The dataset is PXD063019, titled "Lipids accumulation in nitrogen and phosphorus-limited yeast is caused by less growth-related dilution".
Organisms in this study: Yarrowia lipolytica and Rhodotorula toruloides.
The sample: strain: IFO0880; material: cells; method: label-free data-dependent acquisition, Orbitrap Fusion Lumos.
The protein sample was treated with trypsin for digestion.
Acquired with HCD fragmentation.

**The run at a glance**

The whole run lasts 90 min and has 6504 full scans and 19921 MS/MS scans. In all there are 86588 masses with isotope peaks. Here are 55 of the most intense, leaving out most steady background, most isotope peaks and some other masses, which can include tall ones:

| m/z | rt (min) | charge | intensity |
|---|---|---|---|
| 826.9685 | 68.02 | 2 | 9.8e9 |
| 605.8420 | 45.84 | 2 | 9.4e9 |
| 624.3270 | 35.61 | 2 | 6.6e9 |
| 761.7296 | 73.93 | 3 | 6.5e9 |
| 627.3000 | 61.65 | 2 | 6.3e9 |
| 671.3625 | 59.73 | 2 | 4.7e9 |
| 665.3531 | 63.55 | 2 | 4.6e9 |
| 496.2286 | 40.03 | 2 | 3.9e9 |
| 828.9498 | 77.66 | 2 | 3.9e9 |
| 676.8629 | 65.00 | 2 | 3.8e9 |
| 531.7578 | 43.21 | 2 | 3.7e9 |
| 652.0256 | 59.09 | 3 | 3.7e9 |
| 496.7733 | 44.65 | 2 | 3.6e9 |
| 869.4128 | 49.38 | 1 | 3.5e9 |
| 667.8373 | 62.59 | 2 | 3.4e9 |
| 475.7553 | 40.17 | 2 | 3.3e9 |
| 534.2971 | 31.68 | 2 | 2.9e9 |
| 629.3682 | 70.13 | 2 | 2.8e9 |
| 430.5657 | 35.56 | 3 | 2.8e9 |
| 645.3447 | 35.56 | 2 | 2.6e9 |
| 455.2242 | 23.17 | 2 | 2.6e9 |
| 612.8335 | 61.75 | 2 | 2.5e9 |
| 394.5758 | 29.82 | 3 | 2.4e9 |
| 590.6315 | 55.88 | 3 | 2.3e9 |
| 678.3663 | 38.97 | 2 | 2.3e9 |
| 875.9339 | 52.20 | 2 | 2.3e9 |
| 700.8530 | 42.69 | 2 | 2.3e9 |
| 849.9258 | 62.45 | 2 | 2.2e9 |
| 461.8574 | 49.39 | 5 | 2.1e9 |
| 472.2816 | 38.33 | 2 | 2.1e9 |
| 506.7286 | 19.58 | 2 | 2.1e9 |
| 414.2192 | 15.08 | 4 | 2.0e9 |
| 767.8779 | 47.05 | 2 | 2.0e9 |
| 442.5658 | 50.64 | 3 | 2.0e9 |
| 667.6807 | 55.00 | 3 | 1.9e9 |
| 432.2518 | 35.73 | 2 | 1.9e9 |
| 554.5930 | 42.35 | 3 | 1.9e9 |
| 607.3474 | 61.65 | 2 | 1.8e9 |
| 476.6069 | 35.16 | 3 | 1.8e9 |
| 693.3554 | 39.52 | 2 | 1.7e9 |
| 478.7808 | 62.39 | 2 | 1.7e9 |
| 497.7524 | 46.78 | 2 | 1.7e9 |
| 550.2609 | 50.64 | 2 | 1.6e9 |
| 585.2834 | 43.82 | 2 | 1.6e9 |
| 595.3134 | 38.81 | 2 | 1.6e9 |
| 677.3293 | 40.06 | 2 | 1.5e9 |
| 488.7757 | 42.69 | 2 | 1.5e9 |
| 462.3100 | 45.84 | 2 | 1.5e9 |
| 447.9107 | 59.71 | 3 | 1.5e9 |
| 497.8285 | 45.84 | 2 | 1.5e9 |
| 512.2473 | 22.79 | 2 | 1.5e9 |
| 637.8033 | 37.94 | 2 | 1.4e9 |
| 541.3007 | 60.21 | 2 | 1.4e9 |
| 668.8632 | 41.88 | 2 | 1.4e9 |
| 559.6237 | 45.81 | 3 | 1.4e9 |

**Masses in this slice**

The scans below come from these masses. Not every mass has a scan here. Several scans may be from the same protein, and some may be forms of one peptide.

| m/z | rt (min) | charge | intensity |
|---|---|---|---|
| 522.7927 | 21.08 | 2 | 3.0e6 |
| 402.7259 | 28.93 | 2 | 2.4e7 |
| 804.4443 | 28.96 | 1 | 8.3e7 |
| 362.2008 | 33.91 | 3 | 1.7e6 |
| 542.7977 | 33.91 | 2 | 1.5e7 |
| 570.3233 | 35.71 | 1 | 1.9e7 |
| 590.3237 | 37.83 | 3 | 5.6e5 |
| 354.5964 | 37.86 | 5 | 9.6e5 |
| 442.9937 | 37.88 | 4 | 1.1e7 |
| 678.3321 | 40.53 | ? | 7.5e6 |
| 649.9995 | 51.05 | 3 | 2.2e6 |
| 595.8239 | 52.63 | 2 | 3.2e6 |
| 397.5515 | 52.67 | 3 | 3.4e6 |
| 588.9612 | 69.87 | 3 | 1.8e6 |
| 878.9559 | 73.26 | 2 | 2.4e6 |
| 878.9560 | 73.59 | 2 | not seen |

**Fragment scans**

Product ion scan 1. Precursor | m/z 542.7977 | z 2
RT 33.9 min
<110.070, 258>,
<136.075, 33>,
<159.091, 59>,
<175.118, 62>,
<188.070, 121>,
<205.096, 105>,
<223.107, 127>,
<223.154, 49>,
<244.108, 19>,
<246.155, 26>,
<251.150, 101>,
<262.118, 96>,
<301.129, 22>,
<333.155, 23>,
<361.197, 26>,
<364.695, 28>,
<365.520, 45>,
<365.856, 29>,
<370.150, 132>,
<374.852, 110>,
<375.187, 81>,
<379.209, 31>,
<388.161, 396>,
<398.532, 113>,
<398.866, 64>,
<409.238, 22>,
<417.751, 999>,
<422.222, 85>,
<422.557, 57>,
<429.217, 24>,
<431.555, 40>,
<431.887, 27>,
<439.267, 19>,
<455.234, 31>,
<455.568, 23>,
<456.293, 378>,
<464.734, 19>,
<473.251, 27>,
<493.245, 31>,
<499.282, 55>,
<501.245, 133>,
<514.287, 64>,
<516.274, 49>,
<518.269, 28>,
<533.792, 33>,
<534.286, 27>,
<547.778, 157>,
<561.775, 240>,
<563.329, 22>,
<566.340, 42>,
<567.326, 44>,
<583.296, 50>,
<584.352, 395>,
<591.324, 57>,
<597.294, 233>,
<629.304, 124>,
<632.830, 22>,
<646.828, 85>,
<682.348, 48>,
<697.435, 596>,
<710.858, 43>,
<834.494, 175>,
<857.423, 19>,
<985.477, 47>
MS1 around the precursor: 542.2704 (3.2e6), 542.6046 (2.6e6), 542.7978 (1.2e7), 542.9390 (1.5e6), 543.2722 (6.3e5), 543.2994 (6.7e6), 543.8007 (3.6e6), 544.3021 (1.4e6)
Suggested sequence: SYHLQPIAR
Reliability: near certain, 99%
Alternative assignments: -
From: Coatomer subunit gamma (FGENESH: predicted gene_5.326, A0A0K3CEE4)
Peak labels: 175.118 y1, 246.155 y2, 456.293 y4, 584.352 y5, 697.435 y6, 834.494 y7, 417.751 y7^2, 499.282 y8^2, 388.161 b3, 501.245 b4, 629.304 b5, 439.267 y4-NH3, 567.326 y5-NH3, 409.238 y7-NH3^2, 370.150 b3-H2O, 223.107 a2, 473.251 a4, 533.792 precursor-H2O^2, 534.286 precursor-NH3^2, 223.154 HL-CO internal, 251.150 HL internal, 301.129 YH internal, 379.209 HLQ internal, 110.070 H immonium, 136.075 Y immonium

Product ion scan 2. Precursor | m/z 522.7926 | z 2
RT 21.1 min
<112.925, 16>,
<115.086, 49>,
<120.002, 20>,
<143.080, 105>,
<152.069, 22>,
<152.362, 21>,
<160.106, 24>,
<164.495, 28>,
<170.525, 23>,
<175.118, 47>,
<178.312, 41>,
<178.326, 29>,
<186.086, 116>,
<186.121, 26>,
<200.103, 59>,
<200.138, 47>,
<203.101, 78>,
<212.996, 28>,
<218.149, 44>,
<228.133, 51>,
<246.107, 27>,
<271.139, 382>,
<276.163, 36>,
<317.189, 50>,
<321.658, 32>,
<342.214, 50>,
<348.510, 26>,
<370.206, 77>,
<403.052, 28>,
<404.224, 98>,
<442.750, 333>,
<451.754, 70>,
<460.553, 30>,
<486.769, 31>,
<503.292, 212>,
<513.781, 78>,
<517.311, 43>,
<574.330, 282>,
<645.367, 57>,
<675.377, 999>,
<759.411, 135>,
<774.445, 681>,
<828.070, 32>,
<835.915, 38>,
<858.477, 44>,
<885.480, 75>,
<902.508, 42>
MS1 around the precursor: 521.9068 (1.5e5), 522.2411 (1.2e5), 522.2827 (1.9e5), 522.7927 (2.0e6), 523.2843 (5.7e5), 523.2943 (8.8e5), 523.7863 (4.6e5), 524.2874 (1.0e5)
Suggested sequence: AAQVTAVQTR
Reliability: near certain, 99%
Alternative assignments: -
From: RHTO0S07e03026g1_1 (RHTO0S_07e03026g, A0A061AYR5)
Peak labels: 175.118 y1, 276.163 y2, 404.224 y3, 503.292 y4, 574.330 y5, 675.377 y6, 774.445 y7, 902.508 y8, 451.754 y8^2, 143.080 b2, 271.139 b3, 370.206 b4, 885.480 y8-NH3, 442.750 y8-H2O^2, 115.086 a2, 342.214 a4, 513.781 precursor-H2O^2, 200.103 AQ internal, 200.138 QV-CO internal, 228.133 QV internal

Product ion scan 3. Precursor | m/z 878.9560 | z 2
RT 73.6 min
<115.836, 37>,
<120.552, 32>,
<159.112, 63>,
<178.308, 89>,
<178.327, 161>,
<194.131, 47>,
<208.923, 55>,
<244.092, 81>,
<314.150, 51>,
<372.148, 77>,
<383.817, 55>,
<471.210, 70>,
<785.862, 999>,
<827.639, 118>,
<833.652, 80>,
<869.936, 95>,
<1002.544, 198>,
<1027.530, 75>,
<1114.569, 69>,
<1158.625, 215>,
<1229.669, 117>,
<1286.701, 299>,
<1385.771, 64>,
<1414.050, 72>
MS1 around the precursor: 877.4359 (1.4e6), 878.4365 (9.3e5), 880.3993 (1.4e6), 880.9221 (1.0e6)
Suggested sequence: DQAGVGAGVGADSLLALDK
Reliability: very likely, 90%
Alternative assignments: -
From: BY PROTMAP: gi|647402510|emb|CDR48743.1| RHTO0S20e00408g1_1 [Rhodosporidium toruloides] (FGENESH: predicted gene_15.14, A0A0K3CQA9)
Peak labels: 1002.544 y10, 1158.625 y12, 1229.669 y13, 1286.701 y14, 1385.771 y15, 244.092 b2, 372.148 b4, 869.936 precursor-H2O^2

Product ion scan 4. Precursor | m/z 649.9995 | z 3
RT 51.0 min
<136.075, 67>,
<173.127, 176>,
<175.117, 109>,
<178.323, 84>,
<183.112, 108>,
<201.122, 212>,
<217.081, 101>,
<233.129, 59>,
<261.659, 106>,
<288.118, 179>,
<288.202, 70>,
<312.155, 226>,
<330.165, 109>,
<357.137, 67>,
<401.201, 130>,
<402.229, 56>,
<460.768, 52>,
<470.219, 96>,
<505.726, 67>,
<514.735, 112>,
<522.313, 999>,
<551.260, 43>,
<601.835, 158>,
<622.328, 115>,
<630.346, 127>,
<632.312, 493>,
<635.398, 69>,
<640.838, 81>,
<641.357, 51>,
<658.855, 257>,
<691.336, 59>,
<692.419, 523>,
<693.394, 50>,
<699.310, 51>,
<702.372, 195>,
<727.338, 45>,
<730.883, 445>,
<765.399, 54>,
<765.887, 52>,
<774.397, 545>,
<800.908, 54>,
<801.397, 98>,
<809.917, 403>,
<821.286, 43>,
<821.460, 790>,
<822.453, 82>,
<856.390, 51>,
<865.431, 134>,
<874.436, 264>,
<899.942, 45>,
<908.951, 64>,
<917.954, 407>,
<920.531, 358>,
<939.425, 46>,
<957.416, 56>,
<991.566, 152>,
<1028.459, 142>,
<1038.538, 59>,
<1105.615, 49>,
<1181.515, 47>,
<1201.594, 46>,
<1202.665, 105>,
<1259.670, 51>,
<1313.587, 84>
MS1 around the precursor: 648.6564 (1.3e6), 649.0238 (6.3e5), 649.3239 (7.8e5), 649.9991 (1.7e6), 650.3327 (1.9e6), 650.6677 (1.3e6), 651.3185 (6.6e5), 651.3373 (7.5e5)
Suggested sequence: ISEASGSGGPNAVEGLPHLR
Reliability: near certain, 99%
Alternative assignments: -
From: BY PROTMAP: gi|472584386|gb|EMS21980.1| mRNA binding post-transcriptional regulator (Csx1) [Rhodosporidium toruloides NP11] gi|647395277|emb|CDR36570.1| RHTO0S02e03928g1_1 [Rhodosporidium toruloides] (FGENESH: predicted gene_8.385, A0A0K3CG20)
Peak labels: 175.117 y1, 288.202 y2, 522.313 y4, 261.659 y4^2, 635.398 y5, 692.419 y6, 821.460 y7, 920.531 y8, 460.768 y8^2, 991.566 y9, 1105.615 y10, 1202.665 y11, 601.835 y11^2, 1259.670 y12, 630.346 y12^2, 658.855 y13^2, 702.372 y14^2, 730.883 y15^2, 774.397 y16^2, 809.917 y17^2, 874.436 y18^2, 917.954 y19^2, 201.122 b2, 330.165 b3, 401.201 b4, 957.416 b11, 1028.459 b12, 1313.587 b15, 402.229 y7-H2O^2, 765.399 y16-H2O^2, 765.887 y16-NH3^2, 800.908 y17-H2O^2, 801.397 y17-NH3^2, 865.431 y18-H2O^2, 908.951 y19-H2O^2, 183.112 b2-H2O, 312.155 b3-H2O, 470.219 b5-H2O, 173.127 a2, 217.081 SE internal, 288.118 SEA internal

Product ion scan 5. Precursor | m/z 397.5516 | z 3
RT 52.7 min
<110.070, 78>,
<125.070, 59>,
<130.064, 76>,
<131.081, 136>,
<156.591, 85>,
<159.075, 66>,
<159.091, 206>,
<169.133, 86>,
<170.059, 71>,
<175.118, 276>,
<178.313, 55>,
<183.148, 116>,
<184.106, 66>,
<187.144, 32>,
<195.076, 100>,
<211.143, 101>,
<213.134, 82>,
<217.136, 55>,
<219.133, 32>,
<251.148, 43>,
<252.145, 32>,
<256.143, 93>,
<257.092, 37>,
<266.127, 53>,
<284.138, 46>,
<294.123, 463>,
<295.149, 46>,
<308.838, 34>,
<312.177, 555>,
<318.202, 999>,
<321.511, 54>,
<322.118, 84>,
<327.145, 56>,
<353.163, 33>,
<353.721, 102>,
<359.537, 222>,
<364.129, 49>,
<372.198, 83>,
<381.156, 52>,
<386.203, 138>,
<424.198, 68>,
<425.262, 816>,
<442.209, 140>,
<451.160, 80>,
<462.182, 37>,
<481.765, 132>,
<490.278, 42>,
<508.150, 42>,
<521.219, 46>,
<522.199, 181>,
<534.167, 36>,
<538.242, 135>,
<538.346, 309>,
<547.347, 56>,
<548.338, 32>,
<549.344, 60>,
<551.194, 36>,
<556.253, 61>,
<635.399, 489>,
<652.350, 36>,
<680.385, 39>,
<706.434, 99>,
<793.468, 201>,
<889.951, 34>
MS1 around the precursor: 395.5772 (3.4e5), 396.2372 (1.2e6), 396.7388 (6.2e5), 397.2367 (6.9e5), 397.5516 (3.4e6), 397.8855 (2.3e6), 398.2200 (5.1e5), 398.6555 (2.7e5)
Suggested sequence: NPWSAPLLHR
Reliability: near certain, 99%
Alternative assignments: -
From: BY PROTMAP: gi|647402510|emb|CDR48743.1| RHTO0S20e00408g1_1 [Rhodosporidium toruloides] (FGENESH: predicted gene_15.14, A0A0K3CQA9)
Peak labels: 175.118 y1, 312.177 y2, 156.591 y2^2, 425.262 y3, 213.134 y3^2, 538.346 y4, 635.399 y5, 318.202 y5^2, 706.434 y6, 353.721 y6^2, 793.468 y7, 490.278 y8^2, 359.537 y9^3, 556.253 b5, 295.149 y2-NH3, 481.765 y8-NH3^2, 195.076 b2-NH3, 381.156 b3-NH3, 538.242 b5-H2O, 184.106 a2, 131.081 SA-CO internal, 159.075 SA internal, 183.148 PL-CO internal, 211.143 PL internal, 251.148 LH internal, 256.143 PW-CO internal, 284.138 PW internal, 442.209 PWSA internal, 110.070 H immonium, 159.091 W immonium

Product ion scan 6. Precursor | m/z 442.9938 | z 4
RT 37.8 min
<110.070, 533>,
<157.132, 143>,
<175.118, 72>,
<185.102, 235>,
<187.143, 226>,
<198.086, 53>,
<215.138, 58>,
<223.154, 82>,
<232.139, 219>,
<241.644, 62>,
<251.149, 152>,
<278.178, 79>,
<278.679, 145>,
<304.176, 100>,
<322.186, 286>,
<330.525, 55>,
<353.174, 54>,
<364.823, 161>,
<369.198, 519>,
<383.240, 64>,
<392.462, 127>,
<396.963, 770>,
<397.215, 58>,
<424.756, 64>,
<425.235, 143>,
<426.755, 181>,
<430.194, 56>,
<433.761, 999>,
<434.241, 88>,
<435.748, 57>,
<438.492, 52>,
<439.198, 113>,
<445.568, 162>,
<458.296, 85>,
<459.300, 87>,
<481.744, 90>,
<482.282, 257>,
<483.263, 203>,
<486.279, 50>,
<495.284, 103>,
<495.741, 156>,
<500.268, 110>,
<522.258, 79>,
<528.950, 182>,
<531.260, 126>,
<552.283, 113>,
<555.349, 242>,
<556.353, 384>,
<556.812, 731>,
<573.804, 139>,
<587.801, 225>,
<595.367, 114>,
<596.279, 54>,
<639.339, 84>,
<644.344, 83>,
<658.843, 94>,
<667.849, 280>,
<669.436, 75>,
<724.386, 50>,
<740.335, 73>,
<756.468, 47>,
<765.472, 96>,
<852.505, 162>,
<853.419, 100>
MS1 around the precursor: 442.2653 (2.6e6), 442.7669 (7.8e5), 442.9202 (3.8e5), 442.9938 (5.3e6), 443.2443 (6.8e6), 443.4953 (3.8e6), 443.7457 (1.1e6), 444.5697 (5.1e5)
Suggested sequence: ALHLGSNSHSGLLLHGR
Reliability: near certain, 99%
Alternative assignments: -
From: BY PROTMAP: gi|472584386|gb|EMS21980.1| mRNA binding post-transcriptional regulator (Csx1) [Rhodosporidium toruloides NP11] gi|647395277|emb|CDR36570.1| RHTO0S02e03928g1_1 [Rhodosporidium toruloides] (FGENESH: predicted gene_8.385, A0A0K3CG20)
Peak labels: 175.118 y1, 232.139 y2, 369.198 y3, 185.102 y3^2, 482.282 y4, 241.644 y4^2, 595.367 y5, 765.472 y7, 383.240 y7^2, 852.505 y8, 426.755 y8^2, 495.284 y9^2, 330.525 y9^3, 639.339 y12^2, 667.849 y13^2, 445.568 y13^3, 724.386 y14^2, 483.263 y14^3, 528.950 y15^3, 396.963 y15^4, 425.235 y16^4, 322.186 b3, 531.260 b11^2, 587.801 b12^2, 644.344 b13^2, 486.279 y9-H2O^2, 658.843 y13-H2O^2, 304.176 b3-H2O, 522.258 b11-H2O^2, 157.132 a2, 438.492 precursor-H2O^4, 223.154 LH-CO internal, 251.149 LH internal, 110.070 H immonium, 397.215 y15^4 M+1

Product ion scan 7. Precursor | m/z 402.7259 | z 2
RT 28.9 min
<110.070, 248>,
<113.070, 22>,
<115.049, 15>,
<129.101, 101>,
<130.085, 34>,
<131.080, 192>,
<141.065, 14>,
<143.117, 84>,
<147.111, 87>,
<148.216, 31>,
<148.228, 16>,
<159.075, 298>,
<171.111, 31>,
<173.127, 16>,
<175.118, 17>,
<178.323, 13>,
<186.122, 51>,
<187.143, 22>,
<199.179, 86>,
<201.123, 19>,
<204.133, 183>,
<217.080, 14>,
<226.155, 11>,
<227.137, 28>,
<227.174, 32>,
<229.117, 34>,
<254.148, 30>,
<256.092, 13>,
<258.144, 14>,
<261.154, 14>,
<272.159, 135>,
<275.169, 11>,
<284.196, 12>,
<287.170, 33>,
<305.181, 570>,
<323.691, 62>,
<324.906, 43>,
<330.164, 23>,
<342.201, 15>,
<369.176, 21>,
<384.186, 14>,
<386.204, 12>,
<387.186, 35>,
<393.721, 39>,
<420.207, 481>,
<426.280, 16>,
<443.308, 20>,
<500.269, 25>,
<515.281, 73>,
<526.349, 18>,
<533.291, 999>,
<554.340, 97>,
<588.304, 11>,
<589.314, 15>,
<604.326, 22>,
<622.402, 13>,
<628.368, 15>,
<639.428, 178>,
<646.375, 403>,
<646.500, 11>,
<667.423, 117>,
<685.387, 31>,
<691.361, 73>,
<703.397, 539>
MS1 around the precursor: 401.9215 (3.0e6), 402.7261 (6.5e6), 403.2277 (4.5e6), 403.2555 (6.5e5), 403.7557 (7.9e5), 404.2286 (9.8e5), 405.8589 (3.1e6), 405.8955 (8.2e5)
Suggested sequence: TGIIDTGK
Reliability: near certain, 99%
Alternative assignments: -
From: RHTO0S07e03026g1_1 (RHTO0S_07e03026g, A0A061AYR5)
Peak labels: 147.111 y1, 204.133 y2, 305.181 y3, 420.207 y4, 533.291 y5, 646.375 y6, 323.691 y6^2, 703.397 y7, 159.075 b2, 272.159 b3, 500.269 b5, 129.101 y1-H2O, 130.085 y1-NH3, 186.122 y2-H2O, 287.170 y3-H2O, 515.281 y5-H2O, 258.144 y5-H2O^2, 628.368 y6-H2O, 685.387 y7-H2O, 141.065 b2-H2O, 254.148 b3-H2O, 131.080 a2, 393.721 precursor-H2O^2, 143.117 GI-CO internal, 171.111 GI internal, 199.179 II-CO internal, 201.123 ID-CO internal, 217.080 DT internal, 227.174 II internal, 229.117 ID internal, 284.196 GII internal, 330.164 IDT internal, 342.201 IID internal, 387.186 IDTG internal

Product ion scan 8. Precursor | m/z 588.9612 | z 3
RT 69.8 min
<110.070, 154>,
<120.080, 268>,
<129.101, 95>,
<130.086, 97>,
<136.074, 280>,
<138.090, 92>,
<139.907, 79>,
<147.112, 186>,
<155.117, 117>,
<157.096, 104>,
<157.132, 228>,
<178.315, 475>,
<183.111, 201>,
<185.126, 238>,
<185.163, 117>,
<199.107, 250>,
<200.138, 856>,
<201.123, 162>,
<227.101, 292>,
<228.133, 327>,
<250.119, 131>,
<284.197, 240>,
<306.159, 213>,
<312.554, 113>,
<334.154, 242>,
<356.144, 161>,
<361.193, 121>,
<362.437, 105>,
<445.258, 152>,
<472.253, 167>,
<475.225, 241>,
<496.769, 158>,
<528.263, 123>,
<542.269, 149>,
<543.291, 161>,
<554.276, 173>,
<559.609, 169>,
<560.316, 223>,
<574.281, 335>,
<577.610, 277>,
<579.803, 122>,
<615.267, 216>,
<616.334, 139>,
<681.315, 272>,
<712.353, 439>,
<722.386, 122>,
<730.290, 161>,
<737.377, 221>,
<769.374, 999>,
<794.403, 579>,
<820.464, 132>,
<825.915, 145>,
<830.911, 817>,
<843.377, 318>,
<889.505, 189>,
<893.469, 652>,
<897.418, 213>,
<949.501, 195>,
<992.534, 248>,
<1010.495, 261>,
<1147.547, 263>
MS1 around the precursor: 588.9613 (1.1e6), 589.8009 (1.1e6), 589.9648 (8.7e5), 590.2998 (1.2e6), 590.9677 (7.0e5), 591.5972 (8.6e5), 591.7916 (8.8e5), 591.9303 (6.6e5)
Suggested sequence: NLNYLHLDFNM[+15.9949]NLK
Reliability: near certain, 99%
Alternative assignments: -
From: RHTO0S07e03026g1_1 (RHTO0S_07e03026g, A0A061AYR5)
Peak labels: 147.112 y1, 897.418 y7, 1010.495 y8, 1147.547 y9, 574.281 y9^2, 712.353 y11^2, 769.374 y12^2, 825.915 y13^2, 228.133 b2, 129.101 y1-H2O, 130.086 y1-NH3, 737.377 b6-H2O, 200.138 a2, 110.070 H immonium, 120.080 F immonium, 136.074 Y immonium

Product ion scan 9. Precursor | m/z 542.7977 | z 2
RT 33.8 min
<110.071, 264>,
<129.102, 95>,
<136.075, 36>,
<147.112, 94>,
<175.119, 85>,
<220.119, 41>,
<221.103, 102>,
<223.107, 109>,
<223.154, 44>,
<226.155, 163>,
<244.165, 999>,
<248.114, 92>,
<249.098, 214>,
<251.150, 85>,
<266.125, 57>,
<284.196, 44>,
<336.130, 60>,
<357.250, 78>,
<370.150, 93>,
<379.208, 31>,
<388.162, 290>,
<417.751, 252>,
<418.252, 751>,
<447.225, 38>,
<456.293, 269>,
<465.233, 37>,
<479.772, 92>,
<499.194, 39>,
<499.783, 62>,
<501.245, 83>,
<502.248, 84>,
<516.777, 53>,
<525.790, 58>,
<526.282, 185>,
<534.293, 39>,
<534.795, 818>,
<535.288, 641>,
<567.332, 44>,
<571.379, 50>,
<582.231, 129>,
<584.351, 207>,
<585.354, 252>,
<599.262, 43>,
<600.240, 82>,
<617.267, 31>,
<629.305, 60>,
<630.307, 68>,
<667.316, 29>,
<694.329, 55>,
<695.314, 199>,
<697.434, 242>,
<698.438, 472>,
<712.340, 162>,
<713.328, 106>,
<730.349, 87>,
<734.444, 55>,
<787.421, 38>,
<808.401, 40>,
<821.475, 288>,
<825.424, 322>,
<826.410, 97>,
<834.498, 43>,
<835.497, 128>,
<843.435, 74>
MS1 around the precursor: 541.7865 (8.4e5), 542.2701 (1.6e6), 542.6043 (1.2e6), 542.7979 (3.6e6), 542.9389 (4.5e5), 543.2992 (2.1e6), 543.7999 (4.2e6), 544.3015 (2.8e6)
The same precursor as scan 1 and at about the same time. The peaks in common include that scan's b4, b5, y1, y4, y5, y6, y7 and y7^2.
Suggested sequence: SYHLQPIAR
Reliability: near certain, 99%
Alternative assignments: -
From: Coatomer subunit gamma (FGENESH: predicted gene_5.326, A0A0K3CEE4)
Peak labels: 175.119 y1, 456.293 y4, 584.351 y5, 697.434 y6, 834.498 y7, 417.751 y7^2, 388.162 b3, 501.245 b4, 629.305 b5, 370.150 b3-H2O, 447.225 b8-NH3^2, 223.107 a2, 379.208 HLQ internal, 110.071 H immonium, 136.075 Y immonium

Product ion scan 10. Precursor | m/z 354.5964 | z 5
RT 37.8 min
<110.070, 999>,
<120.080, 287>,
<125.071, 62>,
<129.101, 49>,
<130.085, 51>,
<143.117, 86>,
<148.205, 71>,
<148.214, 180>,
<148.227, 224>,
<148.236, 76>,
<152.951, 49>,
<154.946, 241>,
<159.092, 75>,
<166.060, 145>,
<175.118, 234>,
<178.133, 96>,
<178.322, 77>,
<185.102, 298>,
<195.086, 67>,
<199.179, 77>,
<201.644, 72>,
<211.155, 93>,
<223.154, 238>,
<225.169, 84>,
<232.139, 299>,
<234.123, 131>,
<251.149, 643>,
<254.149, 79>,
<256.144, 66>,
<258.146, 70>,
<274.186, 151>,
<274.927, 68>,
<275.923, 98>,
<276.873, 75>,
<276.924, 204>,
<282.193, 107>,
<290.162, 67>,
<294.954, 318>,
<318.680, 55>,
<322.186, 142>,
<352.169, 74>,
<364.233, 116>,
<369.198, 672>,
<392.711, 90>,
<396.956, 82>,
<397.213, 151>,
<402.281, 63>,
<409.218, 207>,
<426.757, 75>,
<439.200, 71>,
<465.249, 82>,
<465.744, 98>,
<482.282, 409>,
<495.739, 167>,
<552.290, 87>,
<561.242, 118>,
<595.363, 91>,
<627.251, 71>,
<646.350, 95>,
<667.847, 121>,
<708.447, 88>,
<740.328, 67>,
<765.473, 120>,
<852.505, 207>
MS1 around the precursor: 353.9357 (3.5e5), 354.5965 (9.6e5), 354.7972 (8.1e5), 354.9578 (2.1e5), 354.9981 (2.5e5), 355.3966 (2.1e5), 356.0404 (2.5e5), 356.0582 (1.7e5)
Same neutral mass as scan 6, in a different charge state and at about the same time. Recurring here: that scan's y3, y3^2, y4, y5, y7, y8, y8^2 and y13^2.
Suggested sequence: ALHLGSNSHSGLLLHGR
Reliability: near certain, 99%
Alternative assignments: -
From: BY PROTMAP: gi|472584386|gb|EMS21980.1| mRNA binding post-transcriptional regulator (Csx1) [Rhodosporidium toruloides NP11] gi|647395277|emb|CDR36570.1| RHTO0S02e03928g1_1 [Rhodosporidium toruloides] (FGENESH: predicted gene_8.385, A0A0K3CG20)
Peak labels: 175.118 y1, 232.139 y2, 369.198 y3, 185.102 y3^2, 482.282 y4, 595.363 y5, 708.447 y6, 765.473 y7, 852.505 y8, 426.757 y8^2, 667.847 y13^2, 322.186 b3, 290.162 b6^2, 352.169 y3-NH3, 465.249 y4-NH3, 195.086 HG internal, 223.154 LH-CO internal, 251.149 LH internal, 258.146 LGS internal, 364.233 LHL internal, 110.070 H immonium

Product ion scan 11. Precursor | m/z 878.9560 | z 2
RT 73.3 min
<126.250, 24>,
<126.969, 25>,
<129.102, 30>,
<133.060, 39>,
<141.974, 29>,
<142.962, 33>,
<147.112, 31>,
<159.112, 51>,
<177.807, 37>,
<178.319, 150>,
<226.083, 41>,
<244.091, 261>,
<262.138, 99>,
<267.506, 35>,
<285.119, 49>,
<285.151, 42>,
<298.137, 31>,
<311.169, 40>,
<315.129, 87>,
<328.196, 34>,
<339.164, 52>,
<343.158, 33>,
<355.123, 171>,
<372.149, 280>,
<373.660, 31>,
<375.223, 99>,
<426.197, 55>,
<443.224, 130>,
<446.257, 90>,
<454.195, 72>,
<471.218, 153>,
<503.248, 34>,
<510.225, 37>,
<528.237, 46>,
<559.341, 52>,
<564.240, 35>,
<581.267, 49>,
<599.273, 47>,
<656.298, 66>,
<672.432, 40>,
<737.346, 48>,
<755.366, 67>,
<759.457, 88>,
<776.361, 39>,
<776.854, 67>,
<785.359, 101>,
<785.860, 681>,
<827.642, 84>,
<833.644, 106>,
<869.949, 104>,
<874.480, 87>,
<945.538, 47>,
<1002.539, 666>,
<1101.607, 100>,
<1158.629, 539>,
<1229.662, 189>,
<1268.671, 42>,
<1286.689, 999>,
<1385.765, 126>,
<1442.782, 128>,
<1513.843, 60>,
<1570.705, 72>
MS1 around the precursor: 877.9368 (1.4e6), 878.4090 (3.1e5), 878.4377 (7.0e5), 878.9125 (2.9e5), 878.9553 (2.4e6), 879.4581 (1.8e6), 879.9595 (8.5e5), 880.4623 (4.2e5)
The same precursor as scan 3 and at about the same time. The peaks in common include that scan's b2, b4, y10, y12, y13, y14 and y15.
Suggested sequence: DQAGVGAGVGADSLLALDK
Reliability: near certain, 99%
Alternative assignments: -
From: BY PROTMAP: gi|647402510|emb|CDR48743.1| RHTO0S20e00408g1_1 [Rhodosporidium toruloides] (FGENESH: predicted gene_15.14, A0A0K3CQA9)
Peak labels: 147.112 y1, 262.138 y2, 375.223 y3, 446.257 y4, 559.341 y5, 672.432 y6, 759.457 y7, 874.480 y8, 1002.539 y10, 1101.607 y11, 1158.629 y12, 1229.662 y13, 1286.689 y14, 1385.765 y15, 1442.782 y16, 244.091 b2, 315.129 b3, 372.149 b4, 471.218 b5, 528.237 b6, 599.273 b7, 656.298 b8, 755.366 b9, 129.102 y1-H2O, 1268.671 y14-H2O, 226.083 b2-H2O, 355.123 b4-NH3, 454.195 b5-NH3, 510.225 b6-H2O, 581.267 b7-H2O, 737.346 b9-H2O, 443.224 a5, 869.949 precursor-H2O^2, 343.158 VGAD internal

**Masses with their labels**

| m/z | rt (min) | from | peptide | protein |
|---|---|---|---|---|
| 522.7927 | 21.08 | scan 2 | AAQVTAVQTR | RHTO0S07e03026g1_1 (A0A061AYR5) |
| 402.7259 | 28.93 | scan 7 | TGIIDTGK | RHTO0S07e03026g1_1 (A0A061AYR5) |
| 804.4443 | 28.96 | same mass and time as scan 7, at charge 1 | TGIIDTGK | RHTO0S07e03026g1_1 (A0A061AYR5) |
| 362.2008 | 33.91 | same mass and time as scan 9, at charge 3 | SYHLQPIAR | Coatomer subunit gamma (A0A0K3CEE4) |
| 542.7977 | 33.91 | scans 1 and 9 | SYHLQPIAR | Coatomer subunit gamma (A0A0K3CEE4) |
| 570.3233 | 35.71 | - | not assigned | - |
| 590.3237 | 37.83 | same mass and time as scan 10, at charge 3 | ALHLGSNSHSGLLLHGR | BY PROTMAP: gi|472584386|gb|EMS21980.1| mRNA binding post-transcriptional regulator (Csx1) [Rhodosporidium toruloides NP11] gi|647395277|emb|CDR36570.1| RHTO0S02e03928g1_1 [Rhodosporidium toruloides] (A0A0K3CG20) |
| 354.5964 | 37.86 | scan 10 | ALHLGSNSHSGLLLHGR | BY PROTMAP: gi|472584386|gb|EMS21980.1| mRNA binding post-transcriptional regulator (Csx1) [Rhodosporidium toruloides NP11] gi|647395277|emb|CDR36570.1| RHTO0S02e03928g1_1 [Rhodosporidium toruloides] (A0A0K3CG20) |
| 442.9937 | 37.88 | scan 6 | ALHLGSNSHSGLLLHGR | BY PROTMAP: gi|472584386|gb|EMS21980.1| mRNA binding post-transcriptional regulator (Csx1) [Rhodosporidium toruloides NP11] gi|647395277|emb|CDR36570.1| RHTO0S02e03928g1_1 [Rhodosporidium toruloides] (A0A0K3CG20) |
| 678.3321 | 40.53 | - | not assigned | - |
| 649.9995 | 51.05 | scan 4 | ISEASGSGGPNAVEGLPHLR | BY PROTMAP: gi|472584386|gb|EMS21980.1| mRNA binding post-transcriptional regulator (Csx1) [Rhodosporidium toruloides NP11] gi|647395277|emb|CDR36570.1| RHTO0S02e03928g1_1 [Rhodosporidium toruloides] (A0A0K3CG20) |
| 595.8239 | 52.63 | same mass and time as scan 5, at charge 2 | NPWSAPLLHR | BY PROTMAP: gi|647402510|emb|CDR48743.1| RHTO0S20e00408g1_1 [Rhodosporidium toruloides] (A0A0K3CQA9) |
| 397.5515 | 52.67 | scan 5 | NPWSAPLLHR | BY PROTMAP: gi|647402510|emb|CDR48743.1| RHTO0S20e00408g1_1 [Rhodosporidium toruloides] (A0A0K3CQA9) |
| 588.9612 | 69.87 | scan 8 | NLNYLHLDFNM[+15.9949]NLK | RHTO0S07e03026g1_1 (A0A061AYR5) |
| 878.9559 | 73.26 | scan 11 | DQAGVGAGVGADSLLALDK | BY PROTMAP: gi|647402510|emb|CDR48743.1| RHTO0S20e00408g1_1 [Rhodosporidium toruloides] (A0A0K3CQA9) |
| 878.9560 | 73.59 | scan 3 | DQAGVGAGVGADSLLALDK | BY PROTMAP: gi|647402510|emb|CDR48743.1| RHTO0S20e00408g1_1 [Rhodosporidium toruloides] (A0A0K3CQA9) |

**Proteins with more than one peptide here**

- Scans 2, 7 and 8: 3 peptides of RHTO0S07e03026g1_1 (RHTO0S_07e03026g, A0A061AYR5). These scans cover residues 53-60, 524-537 and 2049-2058 of its 2347 residues.
- Scans 3, 5 and 11: 2 peptides of BY PROTMAP: gi|647402510|emb|CDR48743.1| RHTO0S20e00408g1_1 [Rhodosporidium toruloides] (FGENESH: predicted gene_15.14, A0A0K3CQA9). These scans cover residues 251-269 and 517-526 of its 974 residues.
- Scans 4, 6 and 10: 2 peptides of BY PROTMAP: gi|472584386|gb|EMS21980.1| mRNA binding post-transcriptional regulator (Csx1) [Rhodosporidium toruloides NP11] gi|647395277|emb|CDR36570.1| RHTO0S02e03928g1_1 [Rhodosporidium toruloides] (FGENESH: predicted gene_8.385, A0A0K3CG20). These scans cover residues 467-483 and 487-506 of its 1074 residues.